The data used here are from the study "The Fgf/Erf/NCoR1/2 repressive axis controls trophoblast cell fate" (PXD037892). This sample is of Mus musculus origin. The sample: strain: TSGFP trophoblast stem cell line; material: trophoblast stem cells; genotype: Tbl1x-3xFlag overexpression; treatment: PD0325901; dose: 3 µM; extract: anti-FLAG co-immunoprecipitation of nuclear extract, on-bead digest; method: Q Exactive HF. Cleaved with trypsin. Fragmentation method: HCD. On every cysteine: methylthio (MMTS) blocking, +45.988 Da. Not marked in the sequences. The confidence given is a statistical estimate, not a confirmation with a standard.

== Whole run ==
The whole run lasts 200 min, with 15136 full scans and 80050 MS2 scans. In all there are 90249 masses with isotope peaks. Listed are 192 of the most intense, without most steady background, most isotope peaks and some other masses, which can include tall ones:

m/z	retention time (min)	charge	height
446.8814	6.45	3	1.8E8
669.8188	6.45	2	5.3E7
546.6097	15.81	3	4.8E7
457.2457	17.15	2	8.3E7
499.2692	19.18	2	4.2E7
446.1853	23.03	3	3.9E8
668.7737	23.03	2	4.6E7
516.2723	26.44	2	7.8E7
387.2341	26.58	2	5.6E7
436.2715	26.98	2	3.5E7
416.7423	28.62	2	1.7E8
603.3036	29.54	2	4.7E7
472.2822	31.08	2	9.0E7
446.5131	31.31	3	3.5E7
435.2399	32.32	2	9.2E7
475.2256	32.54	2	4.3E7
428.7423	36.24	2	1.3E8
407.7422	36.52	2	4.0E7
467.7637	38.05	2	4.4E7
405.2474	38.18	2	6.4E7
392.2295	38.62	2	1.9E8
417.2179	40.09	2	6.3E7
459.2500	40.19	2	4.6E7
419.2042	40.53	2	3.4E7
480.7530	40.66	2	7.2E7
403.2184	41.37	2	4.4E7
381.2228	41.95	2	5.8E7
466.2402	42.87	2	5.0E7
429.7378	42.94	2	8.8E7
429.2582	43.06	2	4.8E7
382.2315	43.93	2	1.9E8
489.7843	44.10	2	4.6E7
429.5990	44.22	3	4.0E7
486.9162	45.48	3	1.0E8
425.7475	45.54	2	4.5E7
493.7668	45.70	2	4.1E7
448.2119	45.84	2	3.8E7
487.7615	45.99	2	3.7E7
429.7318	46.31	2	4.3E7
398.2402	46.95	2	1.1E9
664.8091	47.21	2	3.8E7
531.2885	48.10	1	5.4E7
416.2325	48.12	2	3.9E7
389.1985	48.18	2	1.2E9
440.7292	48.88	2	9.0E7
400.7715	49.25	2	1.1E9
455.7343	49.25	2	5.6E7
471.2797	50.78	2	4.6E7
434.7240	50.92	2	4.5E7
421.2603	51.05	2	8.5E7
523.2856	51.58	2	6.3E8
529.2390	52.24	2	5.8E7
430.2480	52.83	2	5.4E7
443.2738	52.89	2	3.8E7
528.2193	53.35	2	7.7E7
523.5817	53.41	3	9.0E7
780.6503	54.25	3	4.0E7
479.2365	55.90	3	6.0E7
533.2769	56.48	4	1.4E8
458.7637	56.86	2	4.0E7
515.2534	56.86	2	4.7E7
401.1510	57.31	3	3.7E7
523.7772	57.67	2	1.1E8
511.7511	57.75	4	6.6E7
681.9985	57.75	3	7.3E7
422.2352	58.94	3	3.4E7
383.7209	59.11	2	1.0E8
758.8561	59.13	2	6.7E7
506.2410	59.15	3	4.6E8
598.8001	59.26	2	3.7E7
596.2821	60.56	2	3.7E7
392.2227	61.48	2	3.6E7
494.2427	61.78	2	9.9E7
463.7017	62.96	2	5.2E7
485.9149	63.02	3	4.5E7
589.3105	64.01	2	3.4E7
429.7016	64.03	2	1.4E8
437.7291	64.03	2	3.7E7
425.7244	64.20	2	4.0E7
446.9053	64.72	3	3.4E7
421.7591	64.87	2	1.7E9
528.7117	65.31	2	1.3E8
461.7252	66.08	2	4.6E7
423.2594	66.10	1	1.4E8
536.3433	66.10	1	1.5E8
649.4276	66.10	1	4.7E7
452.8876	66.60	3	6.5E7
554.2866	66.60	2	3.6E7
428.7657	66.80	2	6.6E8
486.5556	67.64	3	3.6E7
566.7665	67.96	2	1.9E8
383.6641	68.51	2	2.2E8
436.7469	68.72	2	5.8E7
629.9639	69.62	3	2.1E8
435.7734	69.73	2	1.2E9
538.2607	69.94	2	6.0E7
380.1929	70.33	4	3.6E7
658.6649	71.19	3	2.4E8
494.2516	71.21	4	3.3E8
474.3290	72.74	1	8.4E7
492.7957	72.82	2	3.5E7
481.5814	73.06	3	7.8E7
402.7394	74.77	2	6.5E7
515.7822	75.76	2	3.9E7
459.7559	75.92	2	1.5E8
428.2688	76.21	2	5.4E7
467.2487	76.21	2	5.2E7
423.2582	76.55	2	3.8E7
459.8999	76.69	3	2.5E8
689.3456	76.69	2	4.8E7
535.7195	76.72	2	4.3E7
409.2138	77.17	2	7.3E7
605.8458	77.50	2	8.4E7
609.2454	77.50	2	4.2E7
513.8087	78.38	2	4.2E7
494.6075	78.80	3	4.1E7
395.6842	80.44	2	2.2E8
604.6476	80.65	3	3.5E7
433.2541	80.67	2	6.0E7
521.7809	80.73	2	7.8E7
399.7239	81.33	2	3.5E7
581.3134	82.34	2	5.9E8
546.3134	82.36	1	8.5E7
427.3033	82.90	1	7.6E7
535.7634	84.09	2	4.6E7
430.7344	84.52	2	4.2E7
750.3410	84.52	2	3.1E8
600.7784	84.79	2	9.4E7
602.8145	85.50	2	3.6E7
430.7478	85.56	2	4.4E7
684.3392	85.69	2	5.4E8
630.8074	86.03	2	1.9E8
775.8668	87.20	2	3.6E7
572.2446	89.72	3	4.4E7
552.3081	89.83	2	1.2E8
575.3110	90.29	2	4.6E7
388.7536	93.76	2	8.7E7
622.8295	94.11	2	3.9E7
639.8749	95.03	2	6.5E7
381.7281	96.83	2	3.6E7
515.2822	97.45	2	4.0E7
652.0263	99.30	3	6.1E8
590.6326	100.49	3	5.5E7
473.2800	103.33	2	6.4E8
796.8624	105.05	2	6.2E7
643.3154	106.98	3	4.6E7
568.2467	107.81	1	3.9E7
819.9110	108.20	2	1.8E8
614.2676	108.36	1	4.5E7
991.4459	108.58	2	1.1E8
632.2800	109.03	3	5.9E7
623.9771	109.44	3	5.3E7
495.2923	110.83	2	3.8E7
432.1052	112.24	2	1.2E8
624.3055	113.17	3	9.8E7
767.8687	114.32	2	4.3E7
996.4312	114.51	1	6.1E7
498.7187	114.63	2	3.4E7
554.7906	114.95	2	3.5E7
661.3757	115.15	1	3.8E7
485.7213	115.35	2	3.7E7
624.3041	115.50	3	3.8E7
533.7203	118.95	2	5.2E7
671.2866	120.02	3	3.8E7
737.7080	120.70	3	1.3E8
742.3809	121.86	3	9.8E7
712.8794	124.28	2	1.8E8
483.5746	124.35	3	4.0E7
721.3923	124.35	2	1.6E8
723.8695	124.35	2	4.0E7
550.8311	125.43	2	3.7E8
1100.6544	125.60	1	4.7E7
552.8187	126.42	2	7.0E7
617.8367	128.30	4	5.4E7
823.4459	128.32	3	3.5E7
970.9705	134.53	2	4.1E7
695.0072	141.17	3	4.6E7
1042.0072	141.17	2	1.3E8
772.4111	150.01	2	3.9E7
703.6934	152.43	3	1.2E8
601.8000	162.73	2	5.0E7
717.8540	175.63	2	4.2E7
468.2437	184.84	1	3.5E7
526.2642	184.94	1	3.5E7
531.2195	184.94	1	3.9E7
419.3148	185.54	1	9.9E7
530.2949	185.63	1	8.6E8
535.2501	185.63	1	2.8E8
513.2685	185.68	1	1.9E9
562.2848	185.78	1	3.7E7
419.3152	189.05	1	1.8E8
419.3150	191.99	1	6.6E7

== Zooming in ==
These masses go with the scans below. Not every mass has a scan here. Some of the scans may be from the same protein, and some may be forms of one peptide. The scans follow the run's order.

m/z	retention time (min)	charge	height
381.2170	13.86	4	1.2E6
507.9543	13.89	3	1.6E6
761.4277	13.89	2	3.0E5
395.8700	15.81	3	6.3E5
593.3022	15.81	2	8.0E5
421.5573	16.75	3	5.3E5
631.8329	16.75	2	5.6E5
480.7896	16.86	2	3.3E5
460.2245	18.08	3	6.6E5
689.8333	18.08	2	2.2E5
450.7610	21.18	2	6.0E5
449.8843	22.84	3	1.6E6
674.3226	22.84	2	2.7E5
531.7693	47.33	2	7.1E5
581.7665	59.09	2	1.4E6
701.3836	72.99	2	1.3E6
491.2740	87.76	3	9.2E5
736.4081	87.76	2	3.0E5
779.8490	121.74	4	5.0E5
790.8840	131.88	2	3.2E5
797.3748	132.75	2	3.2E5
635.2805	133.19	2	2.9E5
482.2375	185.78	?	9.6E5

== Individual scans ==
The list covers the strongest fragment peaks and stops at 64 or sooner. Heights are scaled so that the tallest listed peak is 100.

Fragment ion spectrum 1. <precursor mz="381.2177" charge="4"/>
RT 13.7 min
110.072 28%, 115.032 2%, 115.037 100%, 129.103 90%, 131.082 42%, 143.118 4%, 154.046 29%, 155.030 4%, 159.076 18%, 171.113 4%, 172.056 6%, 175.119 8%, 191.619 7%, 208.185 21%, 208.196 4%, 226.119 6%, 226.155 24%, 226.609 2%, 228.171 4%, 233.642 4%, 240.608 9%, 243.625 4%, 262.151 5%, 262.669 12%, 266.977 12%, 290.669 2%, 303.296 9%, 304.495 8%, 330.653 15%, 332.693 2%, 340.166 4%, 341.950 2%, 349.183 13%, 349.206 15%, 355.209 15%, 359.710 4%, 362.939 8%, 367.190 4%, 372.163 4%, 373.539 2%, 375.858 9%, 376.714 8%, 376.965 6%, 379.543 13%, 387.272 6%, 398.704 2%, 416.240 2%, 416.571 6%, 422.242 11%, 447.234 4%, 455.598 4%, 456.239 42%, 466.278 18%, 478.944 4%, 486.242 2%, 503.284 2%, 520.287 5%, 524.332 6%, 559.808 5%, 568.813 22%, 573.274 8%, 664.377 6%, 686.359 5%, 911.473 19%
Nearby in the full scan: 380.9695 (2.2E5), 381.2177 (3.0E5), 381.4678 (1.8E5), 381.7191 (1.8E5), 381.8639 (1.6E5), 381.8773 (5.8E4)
What it could be:
* SAVKPKPQLSHSSR (confidence 0.99)
Source protein: E3 ubiquitin-protein ligase RBBP6 (Rbbp6, P97868)
Fragment annotation: 175.12 y1 +R, 262.15 y2 +S, 349.18 y3 +S, 486.24 y4 +H, 243.63 y4++, 573.27 y5 +S, 686.36 y6 +L, 911.47 y8 +PQ, 456.24 y8++, 304.50 y8+++, 520.29 y9++ +K, 568.81 y10++ +P, 379.54 y10+++, 422.24 y11+++ +K, 478.94 y13+++ +AV, 159.08 b2 +SA, 398.70 y7-H2O++, 447.23 y8-H2O++, 559.81 y10-H2O++, 131.08 a2, 376.71 p-H2O++++, 376.97 p-NH3++++, 110.07 immonium H

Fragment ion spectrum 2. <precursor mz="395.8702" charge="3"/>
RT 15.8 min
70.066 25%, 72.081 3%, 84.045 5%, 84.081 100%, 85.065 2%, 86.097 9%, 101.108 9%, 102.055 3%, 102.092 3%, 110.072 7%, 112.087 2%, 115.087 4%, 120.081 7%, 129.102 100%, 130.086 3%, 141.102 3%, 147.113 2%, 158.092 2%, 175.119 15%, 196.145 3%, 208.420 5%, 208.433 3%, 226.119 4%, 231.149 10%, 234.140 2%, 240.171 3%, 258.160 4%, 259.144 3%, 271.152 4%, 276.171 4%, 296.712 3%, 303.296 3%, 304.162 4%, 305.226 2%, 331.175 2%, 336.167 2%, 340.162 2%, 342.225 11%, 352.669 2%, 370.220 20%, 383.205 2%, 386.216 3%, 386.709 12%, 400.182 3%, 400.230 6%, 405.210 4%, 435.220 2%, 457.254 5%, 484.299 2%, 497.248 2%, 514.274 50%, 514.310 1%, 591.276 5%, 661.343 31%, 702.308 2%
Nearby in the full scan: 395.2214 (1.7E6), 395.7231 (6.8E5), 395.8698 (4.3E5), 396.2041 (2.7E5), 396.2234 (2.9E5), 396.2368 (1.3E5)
What it could be:
* RNVPQGETER (confidence 0.99)
Source protein: E3 ubiquitin-protein ligase RBBP6 (Rbbp6, P97868)
Fragment annotation: 175.12 y1 +R, 304.16 y2 +E, 405.21 y3 +T, 591.28 y5 +GE, 271.15 b2 +RN, 370.22 b3 +V, 234.14 b4++ +P, 158.09 y1-NH3, 702.31 y6-NH3, 400.18 y7-NH3++, 342.23 a3, 70.07 immonium P, 72.08 immonium V, 84.05 immonium E-H2O, 102.06 immonium E, 112.09 immonium R-NH3

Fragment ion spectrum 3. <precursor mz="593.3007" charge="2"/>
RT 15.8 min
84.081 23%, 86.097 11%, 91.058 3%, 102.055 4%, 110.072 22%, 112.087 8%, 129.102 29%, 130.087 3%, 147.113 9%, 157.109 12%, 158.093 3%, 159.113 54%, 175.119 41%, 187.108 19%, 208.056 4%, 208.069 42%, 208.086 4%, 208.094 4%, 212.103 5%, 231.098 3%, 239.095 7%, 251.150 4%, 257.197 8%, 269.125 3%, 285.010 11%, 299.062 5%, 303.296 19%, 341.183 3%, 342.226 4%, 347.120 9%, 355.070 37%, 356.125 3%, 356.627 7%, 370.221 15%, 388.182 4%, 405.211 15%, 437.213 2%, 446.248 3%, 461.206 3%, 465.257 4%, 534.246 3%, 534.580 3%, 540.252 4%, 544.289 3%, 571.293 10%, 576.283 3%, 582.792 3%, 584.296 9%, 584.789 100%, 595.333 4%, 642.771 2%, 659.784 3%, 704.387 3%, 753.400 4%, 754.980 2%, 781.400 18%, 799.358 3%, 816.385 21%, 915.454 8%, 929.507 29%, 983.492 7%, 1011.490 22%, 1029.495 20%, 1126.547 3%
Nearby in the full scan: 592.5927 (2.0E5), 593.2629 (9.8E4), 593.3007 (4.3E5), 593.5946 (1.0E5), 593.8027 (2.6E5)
The same neutral mass as scan 2, at another charge and at about the same time. The peaks in common include that scan's b3, y1 and y3.
What it could be:
* RNVPQGETER (confidence 0.99)
Source protein: E3 ubiquitin-protein ligase RBBP6 (Rbbp6, P97868)
Fragment annotation: 175.12 y1 +R, 405.21 y3 +TE, 816.39 y7, 915.45 y8 +V, 1029.50 y9 +N, 370.22 b3 +RNV, 595.33 b5 +PQ, 781.40 b7 +GE, 1011.49 b9 +TE, 157.11 y1-H2O, 158.09 y1-NH3, 388.18 y3-NH3, 799.36 y7-NH3, 342.23 a3, 753.40 a7, 983.49 a9, 584.30 p-H2O++, 584.79 p-NH3++, 102.06 immonium E, 112.09 immonium R-NH3

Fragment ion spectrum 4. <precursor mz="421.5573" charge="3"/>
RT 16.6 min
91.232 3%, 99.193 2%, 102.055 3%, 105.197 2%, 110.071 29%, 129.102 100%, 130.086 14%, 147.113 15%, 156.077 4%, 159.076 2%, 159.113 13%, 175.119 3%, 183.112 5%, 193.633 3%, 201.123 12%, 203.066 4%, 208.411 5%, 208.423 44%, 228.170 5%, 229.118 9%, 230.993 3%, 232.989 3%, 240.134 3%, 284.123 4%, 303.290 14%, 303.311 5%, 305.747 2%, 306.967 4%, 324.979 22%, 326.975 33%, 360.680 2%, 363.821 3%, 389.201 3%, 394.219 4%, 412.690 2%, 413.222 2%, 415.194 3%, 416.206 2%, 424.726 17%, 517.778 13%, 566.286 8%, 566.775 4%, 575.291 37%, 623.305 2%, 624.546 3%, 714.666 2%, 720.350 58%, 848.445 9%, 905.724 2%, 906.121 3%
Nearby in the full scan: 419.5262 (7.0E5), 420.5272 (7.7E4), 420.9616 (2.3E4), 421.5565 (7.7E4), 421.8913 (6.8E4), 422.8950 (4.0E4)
What it could be:
* IDSVKPSSSSQK (confidence 0.99)
Source protein: E3 ubiquitin-protein ligase RBBP6 (Rbbp6, P97868)
Fragment annotation: 147.11 y1 +K, 623.31 y6, 720.35 y7 +P, 360.68 y7++, 848.45 y8 +K, 424.73 y8++, 517.78 y10++ +SV, 575.29 y11++ +D, 229.12 b2 +ID, 129.10 y1-H2O, 130.09 y1-NH3, 566.29 y11-H2O++, 566.78 y11-NH3++, 201.12 a2

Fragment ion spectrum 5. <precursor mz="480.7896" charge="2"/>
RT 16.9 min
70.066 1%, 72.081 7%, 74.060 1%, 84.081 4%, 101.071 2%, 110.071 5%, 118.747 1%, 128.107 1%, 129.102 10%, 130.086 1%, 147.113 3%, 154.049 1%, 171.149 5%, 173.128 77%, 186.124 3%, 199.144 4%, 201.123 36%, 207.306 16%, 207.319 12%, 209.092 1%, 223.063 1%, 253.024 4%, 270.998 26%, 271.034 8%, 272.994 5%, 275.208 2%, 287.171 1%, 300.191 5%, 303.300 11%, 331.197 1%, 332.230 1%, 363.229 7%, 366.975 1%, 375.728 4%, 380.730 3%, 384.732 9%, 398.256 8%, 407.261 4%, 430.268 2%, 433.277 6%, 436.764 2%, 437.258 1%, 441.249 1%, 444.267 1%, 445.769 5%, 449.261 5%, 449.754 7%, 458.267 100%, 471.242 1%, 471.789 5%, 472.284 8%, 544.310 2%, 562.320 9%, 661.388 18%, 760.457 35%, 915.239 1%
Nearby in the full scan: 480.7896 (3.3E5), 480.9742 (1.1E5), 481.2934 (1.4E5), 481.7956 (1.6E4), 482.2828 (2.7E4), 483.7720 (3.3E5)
What it could be:
* TVVVETGKK (confidence 0.99)
Source protein: TOX high mobility group box family member 4 (Tox4, Q8BU11)
Fragment annotation: 147.11 y1 +K, 275.21 y2 +K, 332.23 y3 +G, 433.28 y4 +T, 562.32 y5 +E, 661.39 y6 +V, 331.20 y6++, 760.46 y7 +V, 380.73 y7++, 430.27 y8++ +V, 201.12 b2 +TV, 300.19 b3 +V, 129.10 y1-H2O, 130.09 y1-NH3, 544.31 y5-H2O, 74.06 a1, 173.13 a2, 471.79 p-H2O++, 171.15 internal VV-CO, 186.12 internal GK, 199.14 internal VV, 287.17 internal TGK, 72.08 immonium V, 84.08 immonium K-NH3

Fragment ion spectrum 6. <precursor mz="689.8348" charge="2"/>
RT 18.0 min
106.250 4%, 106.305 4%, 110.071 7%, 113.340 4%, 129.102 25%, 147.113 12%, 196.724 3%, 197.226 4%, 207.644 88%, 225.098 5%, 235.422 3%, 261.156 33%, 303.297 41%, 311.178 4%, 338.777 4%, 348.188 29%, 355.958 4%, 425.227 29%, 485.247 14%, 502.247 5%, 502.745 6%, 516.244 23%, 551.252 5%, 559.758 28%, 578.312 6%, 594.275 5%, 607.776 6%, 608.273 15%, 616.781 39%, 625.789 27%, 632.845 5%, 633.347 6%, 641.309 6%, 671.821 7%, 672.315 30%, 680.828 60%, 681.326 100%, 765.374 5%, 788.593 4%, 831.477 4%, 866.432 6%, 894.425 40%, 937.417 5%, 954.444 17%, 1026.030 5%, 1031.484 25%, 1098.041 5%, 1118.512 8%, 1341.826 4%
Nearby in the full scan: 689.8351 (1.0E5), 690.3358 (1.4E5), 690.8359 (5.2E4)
What it could be:
* PGGGRPGWEHSNK (confidence 0.99)
Source protein: E3 ubiquitin-protein ligase RBBP6 (Rbbp6, P97868)
Fragment annotation: 147.11 y1 +K, 261.16 y2 +N, 348.19 y3 +S, 485.25 y4 +H, 954.44 y8, 641.31 y12++, 425.23 b5, 765.37 b8 +PGW, 894.43 b9 +E, 1031.48 b10 +H, 516.24 b10++, 1118.51 b11 +S, 559.76 b11++, 616.78 b12++ +N, 129.10 y1-H2O, 937.42 y8-NH3, 551.25 b11-NH3++, 607.78 b12-H2O++, 608.27 b12-NH3++, 866.43 a9, 680.83 p-H2O++, 681.33 p-NH3++, 225.10 internal HS, 110.07 immonium H

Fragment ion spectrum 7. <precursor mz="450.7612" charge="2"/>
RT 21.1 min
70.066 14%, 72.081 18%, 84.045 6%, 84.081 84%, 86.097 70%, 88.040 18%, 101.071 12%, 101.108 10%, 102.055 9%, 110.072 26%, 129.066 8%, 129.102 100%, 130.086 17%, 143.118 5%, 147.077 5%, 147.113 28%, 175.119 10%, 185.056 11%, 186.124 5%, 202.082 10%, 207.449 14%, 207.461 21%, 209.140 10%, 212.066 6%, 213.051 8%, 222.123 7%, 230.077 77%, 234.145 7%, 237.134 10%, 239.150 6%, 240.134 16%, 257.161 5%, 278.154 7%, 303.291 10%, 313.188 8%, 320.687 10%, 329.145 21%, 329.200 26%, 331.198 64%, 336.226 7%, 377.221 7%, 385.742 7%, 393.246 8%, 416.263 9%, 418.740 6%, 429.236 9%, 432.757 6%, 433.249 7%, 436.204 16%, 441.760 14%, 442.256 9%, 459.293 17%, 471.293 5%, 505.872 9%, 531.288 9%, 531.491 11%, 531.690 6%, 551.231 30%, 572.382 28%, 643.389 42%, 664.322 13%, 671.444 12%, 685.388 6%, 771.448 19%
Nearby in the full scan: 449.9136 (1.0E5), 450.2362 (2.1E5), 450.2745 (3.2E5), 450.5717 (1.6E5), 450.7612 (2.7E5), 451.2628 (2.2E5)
What it could be:
* DNVLKPSK (confidence 0.99)
Source protein: E3 ubiquitin-protein ligase RBBP6 (Rbbp6, P97868)
Fragment annotation: 147.11 y1 +K, 234.15 y2 +S, 331.20 y3 +P, 459.29 y4 +K, 572.38 y5 +L, 671.44 y6 +V, 336.23 y6++, 393.25 y7++ +N, 230.08 b2 +DN, 329.15 b3 +V, 129.10 y1-H2O, 130.09 y1-NH3, 313.19 y3-H2O, 212.07 b2-H2O, 213.05 b2-NH3, 88.04 a1, 202.08 a2, 441.76 p-H2O++, 70.07 immonium P, 72.08 immonium V, 84.08 immonium K-NH3, 86.10 immonium L/I, 101.11 immonium K

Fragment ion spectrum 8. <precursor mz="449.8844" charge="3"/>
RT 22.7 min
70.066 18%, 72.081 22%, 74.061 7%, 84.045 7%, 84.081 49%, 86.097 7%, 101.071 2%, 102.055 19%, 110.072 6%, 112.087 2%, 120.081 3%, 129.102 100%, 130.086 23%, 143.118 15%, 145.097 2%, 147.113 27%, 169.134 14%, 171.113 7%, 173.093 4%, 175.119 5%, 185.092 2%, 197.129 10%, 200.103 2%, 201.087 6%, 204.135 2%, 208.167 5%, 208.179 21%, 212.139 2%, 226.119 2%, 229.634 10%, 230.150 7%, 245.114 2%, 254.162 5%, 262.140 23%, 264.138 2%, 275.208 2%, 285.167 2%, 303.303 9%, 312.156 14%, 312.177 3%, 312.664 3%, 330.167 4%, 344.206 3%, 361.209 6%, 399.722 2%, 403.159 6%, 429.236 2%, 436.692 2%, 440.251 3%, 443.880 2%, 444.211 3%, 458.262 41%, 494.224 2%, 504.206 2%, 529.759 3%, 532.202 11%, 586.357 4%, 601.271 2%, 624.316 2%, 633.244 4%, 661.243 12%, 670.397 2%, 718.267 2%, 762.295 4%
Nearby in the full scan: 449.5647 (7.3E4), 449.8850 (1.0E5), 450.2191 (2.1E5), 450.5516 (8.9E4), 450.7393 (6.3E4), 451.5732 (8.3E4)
What it could be:
* RPCEETKPVDK (confidence 0.99)
Source protein: E3 ubiquitin-protein ligase RBBP6 (Rbbp6, P97868)
Fragment annotation: 147.11 y1 +K, 74.06 y1++, 262.14 y2 +D, 361.21 y3 +V, 458.26 y4 +P, 229.63 y4++, 586.36 y5 +K, 344.21 y6++ +T, 254.16 b2 +RP, 403.16 b3 +C, 532.20 b4 +E, 661.24 b5 +E, 762.30 b6 +T, 494.22 b8++ +KP, 601.27 b10++ +VD, 129.10 y1-H2O, 130.09 y1-NH3, 245.11 y2-NH3, 440.25 y4-H2O, 285.17 y5-NH3++, 399.72 y7-H2O++, 436.69 b7-H2O++, 504.21 a4, 443.88 p-H2O+++, 444.21 p-NH3+++, 169.13 internal PV-CO, 197.13 internal PV, 212.14 internal TK-H2O, 230.15 internal TK, 312.16 internal PVD, 70.07 immonium P, 72.08 immonium V, 84.05 immonium E-H2O, 84.08 immonium K-NH3, 102.06 immonium E, 112.09 immonium R-NH3

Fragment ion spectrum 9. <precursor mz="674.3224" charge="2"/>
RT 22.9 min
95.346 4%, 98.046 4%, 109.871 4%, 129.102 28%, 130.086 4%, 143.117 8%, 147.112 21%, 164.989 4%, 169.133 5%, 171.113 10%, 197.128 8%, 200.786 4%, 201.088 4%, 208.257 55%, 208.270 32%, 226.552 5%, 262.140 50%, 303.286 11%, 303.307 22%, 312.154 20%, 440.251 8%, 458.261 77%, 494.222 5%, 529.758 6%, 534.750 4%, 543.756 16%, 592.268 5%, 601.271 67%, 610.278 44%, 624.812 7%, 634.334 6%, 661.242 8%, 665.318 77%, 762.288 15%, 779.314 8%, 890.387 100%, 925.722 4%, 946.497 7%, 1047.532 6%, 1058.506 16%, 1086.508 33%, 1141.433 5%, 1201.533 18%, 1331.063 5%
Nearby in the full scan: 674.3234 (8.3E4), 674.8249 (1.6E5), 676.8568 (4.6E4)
Same neutral mass as scan 8, in a different charge state and at about the same time. The peaks in common include scan 8's b5, b6, b8++, b10++, y1, y2 and y4.
What it could be:
* RPCEETKPVDK (confidence 0.99)
Source protein: E3 ubiquitin-protein ligase RBBP6 (Rbbp6, P97868)
Fragment annotation: 147.11 y1 +K, 262.14 y2 +D, 458.26 y4 +PV, 661.24 b5, 762.29 b6 +T, 890.39 b7 +K, 494.22 b8++ +P, 1086.51 b9 +V, 543.76 b9++, 1201.53 b10 +D, 601.27 b10++, 129.10 y1-H2O, 130.09 y1-NH3, 440.25 y4-H2O, 534.75 b9-H2O++, 592.27 b10-H2O++, 1058.51 a9, 665.32 p-H2O++, 169.13 internal PV-CO, 197.13 internal PV, 312.15 internal PVD

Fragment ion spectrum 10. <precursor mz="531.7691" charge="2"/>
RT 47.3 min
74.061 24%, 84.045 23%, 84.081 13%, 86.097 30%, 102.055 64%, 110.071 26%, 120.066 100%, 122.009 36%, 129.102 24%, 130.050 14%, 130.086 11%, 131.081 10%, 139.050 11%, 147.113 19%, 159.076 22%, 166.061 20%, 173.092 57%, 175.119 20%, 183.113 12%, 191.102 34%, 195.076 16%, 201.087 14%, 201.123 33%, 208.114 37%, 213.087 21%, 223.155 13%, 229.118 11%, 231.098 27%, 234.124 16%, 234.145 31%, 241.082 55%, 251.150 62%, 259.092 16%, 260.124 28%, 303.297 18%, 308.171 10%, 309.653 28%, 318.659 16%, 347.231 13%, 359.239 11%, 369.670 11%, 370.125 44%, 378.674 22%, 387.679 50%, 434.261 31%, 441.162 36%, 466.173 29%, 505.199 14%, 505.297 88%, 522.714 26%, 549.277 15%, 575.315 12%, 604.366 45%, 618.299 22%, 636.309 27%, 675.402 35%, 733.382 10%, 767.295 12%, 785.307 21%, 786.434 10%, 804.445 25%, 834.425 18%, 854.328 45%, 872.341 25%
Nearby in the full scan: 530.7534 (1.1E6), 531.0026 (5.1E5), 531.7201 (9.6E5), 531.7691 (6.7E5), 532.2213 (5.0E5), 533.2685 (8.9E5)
What it could be:
* EEEAVASISK (confidence 0.99)
Source protein: E3 ubiquitin-protein ligase RBBP6 (Rbbp6, P97868)
Fragment annotation: 147.11 y1 +K, 234.15 y2 +S, 347.23 y3 +I, 434.26 y4 +S, 505.30 y5 +A, 604.37 y6 +V, 675.40 y7 +A, 804.45 y8 +E, 259.09 b2 +EE, 129.10 y1-H2O, 130.09 y1-NH3, 786.43 y8-H2O, 241.08 b2-H2O, 370.13 b3-H2O, 441.16 b4-H2O, 102.06 a1, 231.10 a2, 84.05 immonium E-H2O, 84.08 immonium K-NH3, 86.10 immonium L/I

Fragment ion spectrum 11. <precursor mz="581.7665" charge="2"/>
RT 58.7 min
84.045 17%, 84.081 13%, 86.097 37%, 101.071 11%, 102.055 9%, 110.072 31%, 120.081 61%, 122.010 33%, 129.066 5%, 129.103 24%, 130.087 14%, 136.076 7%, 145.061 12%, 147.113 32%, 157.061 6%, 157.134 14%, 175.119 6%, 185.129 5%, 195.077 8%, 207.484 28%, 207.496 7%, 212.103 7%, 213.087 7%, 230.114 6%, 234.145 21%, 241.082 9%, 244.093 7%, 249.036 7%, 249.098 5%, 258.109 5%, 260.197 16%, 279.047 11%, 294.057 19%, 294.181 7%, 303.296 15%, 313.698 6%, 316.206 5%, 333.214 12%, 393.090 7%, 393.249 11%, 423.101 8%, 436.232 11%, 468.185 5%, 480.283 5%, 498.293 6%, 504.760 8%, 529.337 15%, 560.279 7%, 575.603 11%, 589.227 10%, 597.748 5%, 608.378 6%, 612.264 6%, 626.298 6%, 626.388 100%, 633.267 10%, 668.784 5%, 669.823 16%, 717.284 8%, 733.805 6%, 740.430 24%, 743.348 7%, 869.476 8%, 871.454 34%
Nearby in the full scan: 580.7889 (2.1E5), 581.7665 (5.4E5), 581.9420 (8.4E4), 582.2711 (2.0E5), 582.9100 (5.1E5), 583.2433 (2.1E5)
What it could be:
* SGCENPPVVSK (confidence 0.99)
Source protein: TOX high mobility group box family member 4 (Tox4, Q8BU11)
Fragment annotation: 147.11 y1 +K, 234.15 y2 +S, 333.21 y3 +V, 529.34 y5 +PV, 626.39 y6 +P, 313.70 y6++, 740.43 y7 +N, 869.48 y8 +E, 145.06 b2 +SG, 294.06 b3 +C, 423.10 b4 +E, 129.10 y1-H2O, 130.09 y1-NH3, 608.38 y6-H2O, 294.18 internal PPV, 393.09 internal CEN, 393.25 internal PPVV, 480.28 internal PPVVS, 84.05 immonium E-H2O, 84.08 immonium K-NH3, 102.06 immonium E

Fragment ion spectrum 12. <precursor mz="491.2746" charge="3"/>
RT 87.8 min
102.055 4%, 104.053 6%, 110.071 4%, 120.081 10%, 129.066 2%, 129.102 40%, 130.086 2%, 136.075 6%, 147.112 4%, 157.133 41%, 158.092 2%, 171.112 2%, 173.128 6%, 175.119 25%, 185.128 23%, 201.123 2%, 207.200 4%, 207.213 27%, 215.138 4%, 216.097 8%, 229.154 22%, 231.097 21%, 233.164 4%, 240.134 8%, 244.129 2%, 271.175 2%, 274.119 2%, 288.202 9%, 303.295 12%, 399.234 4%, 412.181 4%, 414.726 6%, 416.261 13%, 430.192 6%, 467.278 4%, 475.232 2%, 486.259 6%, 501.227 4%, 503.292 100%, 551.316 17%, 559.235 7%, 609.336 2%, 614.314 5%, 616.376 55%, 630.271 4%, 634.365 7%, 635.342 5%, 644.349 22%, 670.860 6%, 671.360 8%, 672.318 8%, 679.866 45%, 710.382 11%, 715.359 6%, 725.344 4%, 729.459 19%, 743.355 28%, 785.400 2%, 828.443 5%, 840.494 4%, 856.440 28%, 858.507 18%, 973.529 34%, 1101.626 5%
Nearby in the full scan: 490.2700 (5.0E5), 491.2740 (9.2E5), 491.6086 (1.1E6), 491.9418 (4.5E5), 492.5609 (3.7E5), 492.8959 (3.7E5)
What it could be:
* LAGEKDELLSQIR (confidence 0.99)
Source protein: Leucine-rich repeat flightless-interacting protein 2 (Lrrfip2, Q91WK0)
Fragment annotation: 175.12 y1 +R, 288.20 y2 +I, 416.26 y3 +Q, 503.29 y4 +S, 616.38 y5 +L, 729.46 y6 +L, 858.51 y7 +E, 973.53 y8 +D, 1101.63 y9 +K, 551.32 y9++, 644.35 y11++ +GE, 679.87 y12++ +A, 185.13 b2 +LA, 614.31 b6, 743.36 b7 +E, 856.44 b8 +L, 158.09 y1-NH3, 271.18 y2-NH3, 399.23 y3-NH3, 840.49 y7-H2O, 635.34 y11-H2O++, 670.86 y12-H2O++, 725.34 b7-H2O, 157.13 a2, 715.36 a7, 828.44 a8, 129.07 internal AG, 173.13 internal LS-CO, 201.12 internal LS, 216.10 internal SQ, 244.13 internal KD, 430.19 internal GEKD, 102.06 immonium E, 671.36 y12-H2O++ 13C

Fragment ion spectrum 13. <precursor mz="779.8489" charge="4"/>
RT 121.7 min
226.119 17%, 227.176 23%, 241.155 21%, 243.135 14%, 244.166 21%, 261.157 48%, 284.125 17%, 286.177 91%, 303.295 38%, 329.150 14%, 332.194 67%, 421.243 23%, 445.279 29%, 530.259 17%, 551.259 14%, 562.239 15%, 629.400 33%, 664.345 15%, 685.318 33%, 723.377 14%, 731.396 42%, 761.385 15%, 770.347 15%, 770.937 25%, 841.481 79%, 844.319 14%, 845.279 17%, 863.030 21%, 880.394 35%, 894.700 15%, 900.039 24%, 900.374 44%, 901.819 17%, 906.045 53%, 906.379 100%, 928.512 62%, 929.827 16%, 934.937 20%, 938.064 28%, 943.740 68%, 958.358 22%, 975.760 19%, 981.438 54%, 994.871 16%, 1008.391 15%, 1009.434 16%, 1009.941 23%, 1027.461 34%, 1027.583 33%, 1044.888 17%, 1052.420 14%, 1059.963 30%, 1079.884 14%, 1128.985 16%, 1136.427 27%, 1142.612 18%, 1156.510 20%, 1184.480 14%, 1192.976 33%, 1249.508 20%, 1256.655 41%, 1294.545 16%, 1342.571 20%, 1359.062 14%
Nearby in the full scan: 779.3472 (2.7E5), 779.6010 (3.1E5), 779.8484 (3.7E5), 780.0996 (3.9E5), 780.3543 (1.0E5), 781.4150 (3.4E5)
What it could be:
* TALLESDEHTCPTCHQNDVSPDALIANK at M+2 (confidence 0.99)
Source protein: E3 ubiquitin-protein ligase RBBP6 (Rbbp6, P97868)
Fragment annotation: 261.16 y2 +NK, 332.19 y3 +A, 445.28 y4 +I, 629.40 y6 +AL, 841.48 y8 +PD, 421.24 y8++, 928.51 y9 +S, 1027.58 y10 +V, 1142.61 y11 +D, 1256.66 y12 +N, 761.39 y14++ +HQ, 934.94 y17++ +PTC, 1009.43 y18++ +C, 1059.96 y19++ +T, 863.03 y23+++, 906.05 y24+++ +E, 943.74 y25+++ +L, 981.44 y26+++ +L, 286.18 b3 +TAL, 227.18 internal LL, 243.14 internal LE, 284.13 internal PDA, 906.38 y24+++ 13C, 1009.94 y18++ 13C

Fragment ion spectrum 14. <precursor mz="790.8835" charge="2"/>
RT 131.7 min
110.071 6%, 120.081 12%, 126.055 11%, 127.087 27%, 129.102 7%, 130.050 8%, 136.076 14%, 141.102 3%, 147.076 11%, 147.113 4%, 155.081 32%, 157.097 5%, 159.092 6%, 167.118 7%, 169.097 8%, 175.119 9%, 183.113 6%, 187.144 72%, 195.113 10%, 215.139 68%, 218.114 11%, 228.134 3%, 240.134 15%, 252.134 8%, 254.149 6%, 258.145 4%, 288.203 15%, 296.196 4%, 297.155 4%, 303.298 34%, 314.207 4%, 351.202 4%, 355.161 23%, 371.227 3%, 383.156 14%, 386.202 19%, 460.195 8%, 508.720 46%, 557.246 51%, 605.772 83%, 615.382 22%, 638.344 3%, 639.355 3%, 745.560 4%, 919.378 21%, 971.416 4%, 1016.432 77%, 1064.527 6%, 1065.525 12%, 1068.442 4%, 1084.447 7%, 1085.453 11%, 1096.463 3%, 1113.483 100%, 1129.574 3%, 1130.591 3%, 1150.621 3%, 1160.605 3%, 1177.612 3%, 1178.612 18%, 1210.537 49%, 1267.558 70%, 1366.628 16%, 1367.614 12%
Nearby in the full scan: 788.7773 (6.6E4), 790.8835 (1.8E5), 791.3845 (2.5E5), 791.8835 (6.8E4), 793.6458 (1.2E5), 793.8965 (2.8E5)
What it could be:
* TLVGPPPPSYTCFR (confidence 0.99)
Source protein: E3 ubiquitin-protein ligase RBBP6 (Rbbp6, P97868)
Fragment annotation: 175.12 y1 +R, 919.38 y7, 460.20 y7++, 1016.43 y8 +P, 508.72 y8++, 1113.48 y9 +P, 557.25 y9++, 1210.54 y10 +P, 605.77 y10++, 1267.56 y11 +G, 1366.63 y12 +V, 215.14 b2 +TL, 314.21 b3 +V, 371.23 b4 +G, 1096.46 y9-NH3, 296.20 b3-H2O, 187.14 a2, 127.09 internal GP-CO, 129.10 internal VG-CO, 155.08 internal GP, 157.10 internal VG, 167.12 internal PP-CO, 195.11 internal PP, 252.13 internal GPP, 254.15 internal VGP, 351.20 internal VGPP, 120.08 immonium F, 136.08 immonium Y

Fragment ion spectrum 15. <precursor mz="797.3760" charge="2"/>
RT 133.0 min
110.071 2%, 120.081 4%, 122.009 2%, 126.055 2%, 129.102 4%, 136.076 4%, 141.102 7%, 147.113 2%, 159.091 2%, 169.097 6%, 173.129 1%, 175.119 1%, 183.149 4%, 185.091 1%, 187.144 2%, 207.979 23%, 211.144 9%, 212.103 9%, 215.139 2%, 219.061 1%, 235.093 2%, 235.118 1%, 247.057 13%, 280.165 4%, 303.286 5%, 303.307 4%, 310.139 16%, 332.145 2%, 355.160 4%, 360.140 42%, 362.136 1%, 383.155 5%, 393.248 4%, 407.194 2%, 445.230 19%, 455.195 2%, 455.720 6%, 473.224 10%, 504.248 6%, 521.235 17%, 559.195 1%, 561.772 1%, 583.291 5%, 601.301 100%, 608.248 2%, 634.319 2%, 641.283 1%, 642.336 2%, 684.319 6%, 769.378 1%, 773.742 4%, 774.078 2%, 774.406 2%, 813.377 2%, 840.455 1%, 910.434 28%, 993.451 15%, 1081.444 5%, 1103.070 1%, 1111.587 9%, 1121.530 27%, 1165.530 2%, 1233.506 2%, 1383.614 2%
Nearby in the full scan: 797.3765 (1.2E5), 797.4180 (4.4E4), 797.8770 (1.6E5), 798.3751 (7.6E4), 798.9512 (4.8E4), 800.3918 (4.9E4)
What it could be:
* LPCIPNPPDPPMEK (confidence 0.99)
Source protein: E3 ubiquitin-protein ligase RBBP6 (Rbbp6, P97868)
Fragment annotation: 147.11 y1 +K, 407.19 y3 +ME, 504.25 y4 +P, 601.30 y5 +P, 813.38 y7 +PD, 910.43 y8 +P, 455.72 y8++, 1121.53 y10 +PN, 1383.61 y12 +CI, 211.14 b2 +LP, 360.14 b3 +C, 473.22 b4 +I, 684.32 b6 +PN, 993.45 b9 +PPD, 129.10 y1-H2O, 583.29 y5-H2O, 183.15 a2, 332.15 a3, 445.23 a4, 212.10 internal PN, 219.06 internal PC-CO, 247.06 internal PC, 310.14 internal PPD, 455.20 internal PPME, 521.24 internal PNPPD

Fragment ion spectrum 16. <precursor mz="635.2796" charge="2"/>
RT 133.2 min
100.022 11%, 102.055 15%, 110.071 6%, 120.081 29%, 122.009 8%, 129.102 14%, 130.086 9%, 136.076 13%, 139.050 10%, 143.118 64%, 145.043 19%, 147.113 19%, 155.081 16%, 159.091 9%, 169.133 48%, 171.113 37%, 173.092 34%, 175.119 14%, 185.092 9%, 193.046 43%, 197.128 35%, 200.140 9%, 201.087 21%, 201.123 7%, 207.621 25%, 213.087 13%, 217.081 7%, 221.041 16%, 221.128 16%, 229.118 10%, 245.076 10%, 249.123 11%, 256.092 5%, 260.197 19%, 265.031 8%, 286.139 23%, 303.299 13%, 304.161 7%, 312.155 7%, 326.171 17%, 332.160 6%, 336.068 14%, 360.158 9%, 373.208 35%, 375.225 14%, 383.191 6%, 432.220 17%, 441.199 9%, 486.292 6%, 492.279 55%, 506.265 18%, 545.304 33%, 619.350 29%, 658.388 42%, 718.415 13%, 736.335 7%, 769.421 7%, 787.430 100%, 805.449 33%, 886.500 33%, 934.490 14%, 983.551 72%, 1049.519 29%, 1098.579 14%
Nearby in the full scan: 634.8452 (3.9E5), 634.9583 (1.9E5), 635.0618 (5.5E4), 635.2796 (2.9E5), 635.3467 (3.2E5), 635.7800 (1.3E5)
What it could be:
* ACDESVLMDLK (confidence 0.99)
Source protein: Probable ATP-dependent RNA helicase DDX41 (Ddx41, Q91VN6)
Fragment annotation: 147.11 y1 +K, 260.20 y2 +L, 375.23 y3 +D, 506.27 y4 +M, 619.35 y5 +L, 718.42 y6 +V, 805.45 y7 +S, 934.49 y8 +E, 1049.52 y9 +D, 221.04 b2 +AC, 336.07 b3 +D, 129.10 y1-H2O, 130.09 y1-NH3, 787.43 y7-H2O, 193.05 a2, 360.16 internal LMD, 102.06 immonium E
Likely interfering peptide: GLDPVEILQER [z=2] - 171.11 b2, 175.12 y1, 286.14 b3, 304.16 y2, 383.19 b4, 432.22 y3, 545.30 y4, 658.39 y5, 886.50 y7, 983.55 y8, 1098.58 y9

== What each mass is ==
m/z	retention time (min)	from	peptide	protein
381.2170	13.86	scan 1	SAVKPKPQLSHSSR	Rbbp6
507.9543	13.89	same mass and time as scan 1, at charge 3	SAVKPKPQLSHSSR	Rbbp6
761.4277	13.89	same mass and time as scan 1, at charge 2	SAVKPKPQLSHSSR	Rbbp6
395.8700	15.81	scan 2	RNVPQGETER	Rbbp6
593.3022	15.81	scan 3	RNVPQGETER	Rbbp6
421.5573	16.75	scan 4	IDSVKPSSSSQK	Rbbp6
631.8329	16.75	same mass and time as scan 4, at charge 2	IDSVKPSSSSQK	Rbbp6
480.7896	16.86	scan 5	TVVVETGKK	Tox4
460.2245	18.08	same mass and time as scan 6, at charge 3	PGGGRPGWEHSNK	Rbbp6
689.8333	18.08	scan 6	PGGGRPGWEHSNK	Rbbp6
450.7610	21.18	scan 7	DNVLKPSK	Rbbp6
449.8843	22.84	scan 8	RPCEETKPVDK	Rbbp6
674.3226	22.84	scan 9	RPCEETKPVDK	Rbbp6
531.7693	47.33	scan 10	EEEAVASISK	Rbbp6
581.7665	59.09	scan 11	SGCENPPVVSK	Tox4
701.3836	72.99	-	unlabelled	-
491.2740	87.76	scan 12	LAGEKDELLSQIR	Lrrfip2
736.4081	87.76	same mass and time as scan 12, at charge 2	LAGEKDELLSQIR	Lrrfip2
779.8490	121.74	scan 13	TALLESDEHTCPTCHQNDVSPDALIANK at M+2	Rbbp6
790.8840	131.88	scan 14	TLVGPPPPSYTCFR	Rbbp6
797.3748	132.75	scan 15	LPCIPNPPDPPMEK	Rbbp6
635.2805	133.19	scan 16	ACDESVLMDLK	Ddx41
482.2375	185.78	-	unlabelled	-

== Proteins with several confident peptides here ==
- Scans 1, 2, 3, 4, 6, 7, 8, 9, 10, 13, 14 and 15: 10 peptides of E3 ubiquitin-protein ligase RBBP6 (Rbbp6, P97868). These scans cover residues 151-164, 287-314, 499-511, 785-794, 1033-1040, 1070-1081, 1553-1563, 1587-1600, 1610-1623 and 1654-1663 of its 1790 residues.
- Scans 5 and 11: 2 peptides of TOX high mobility group box family member 4 (Tox4, Q8BU11). These scans cover residues 200-208 and 573-583 of its 619 residues.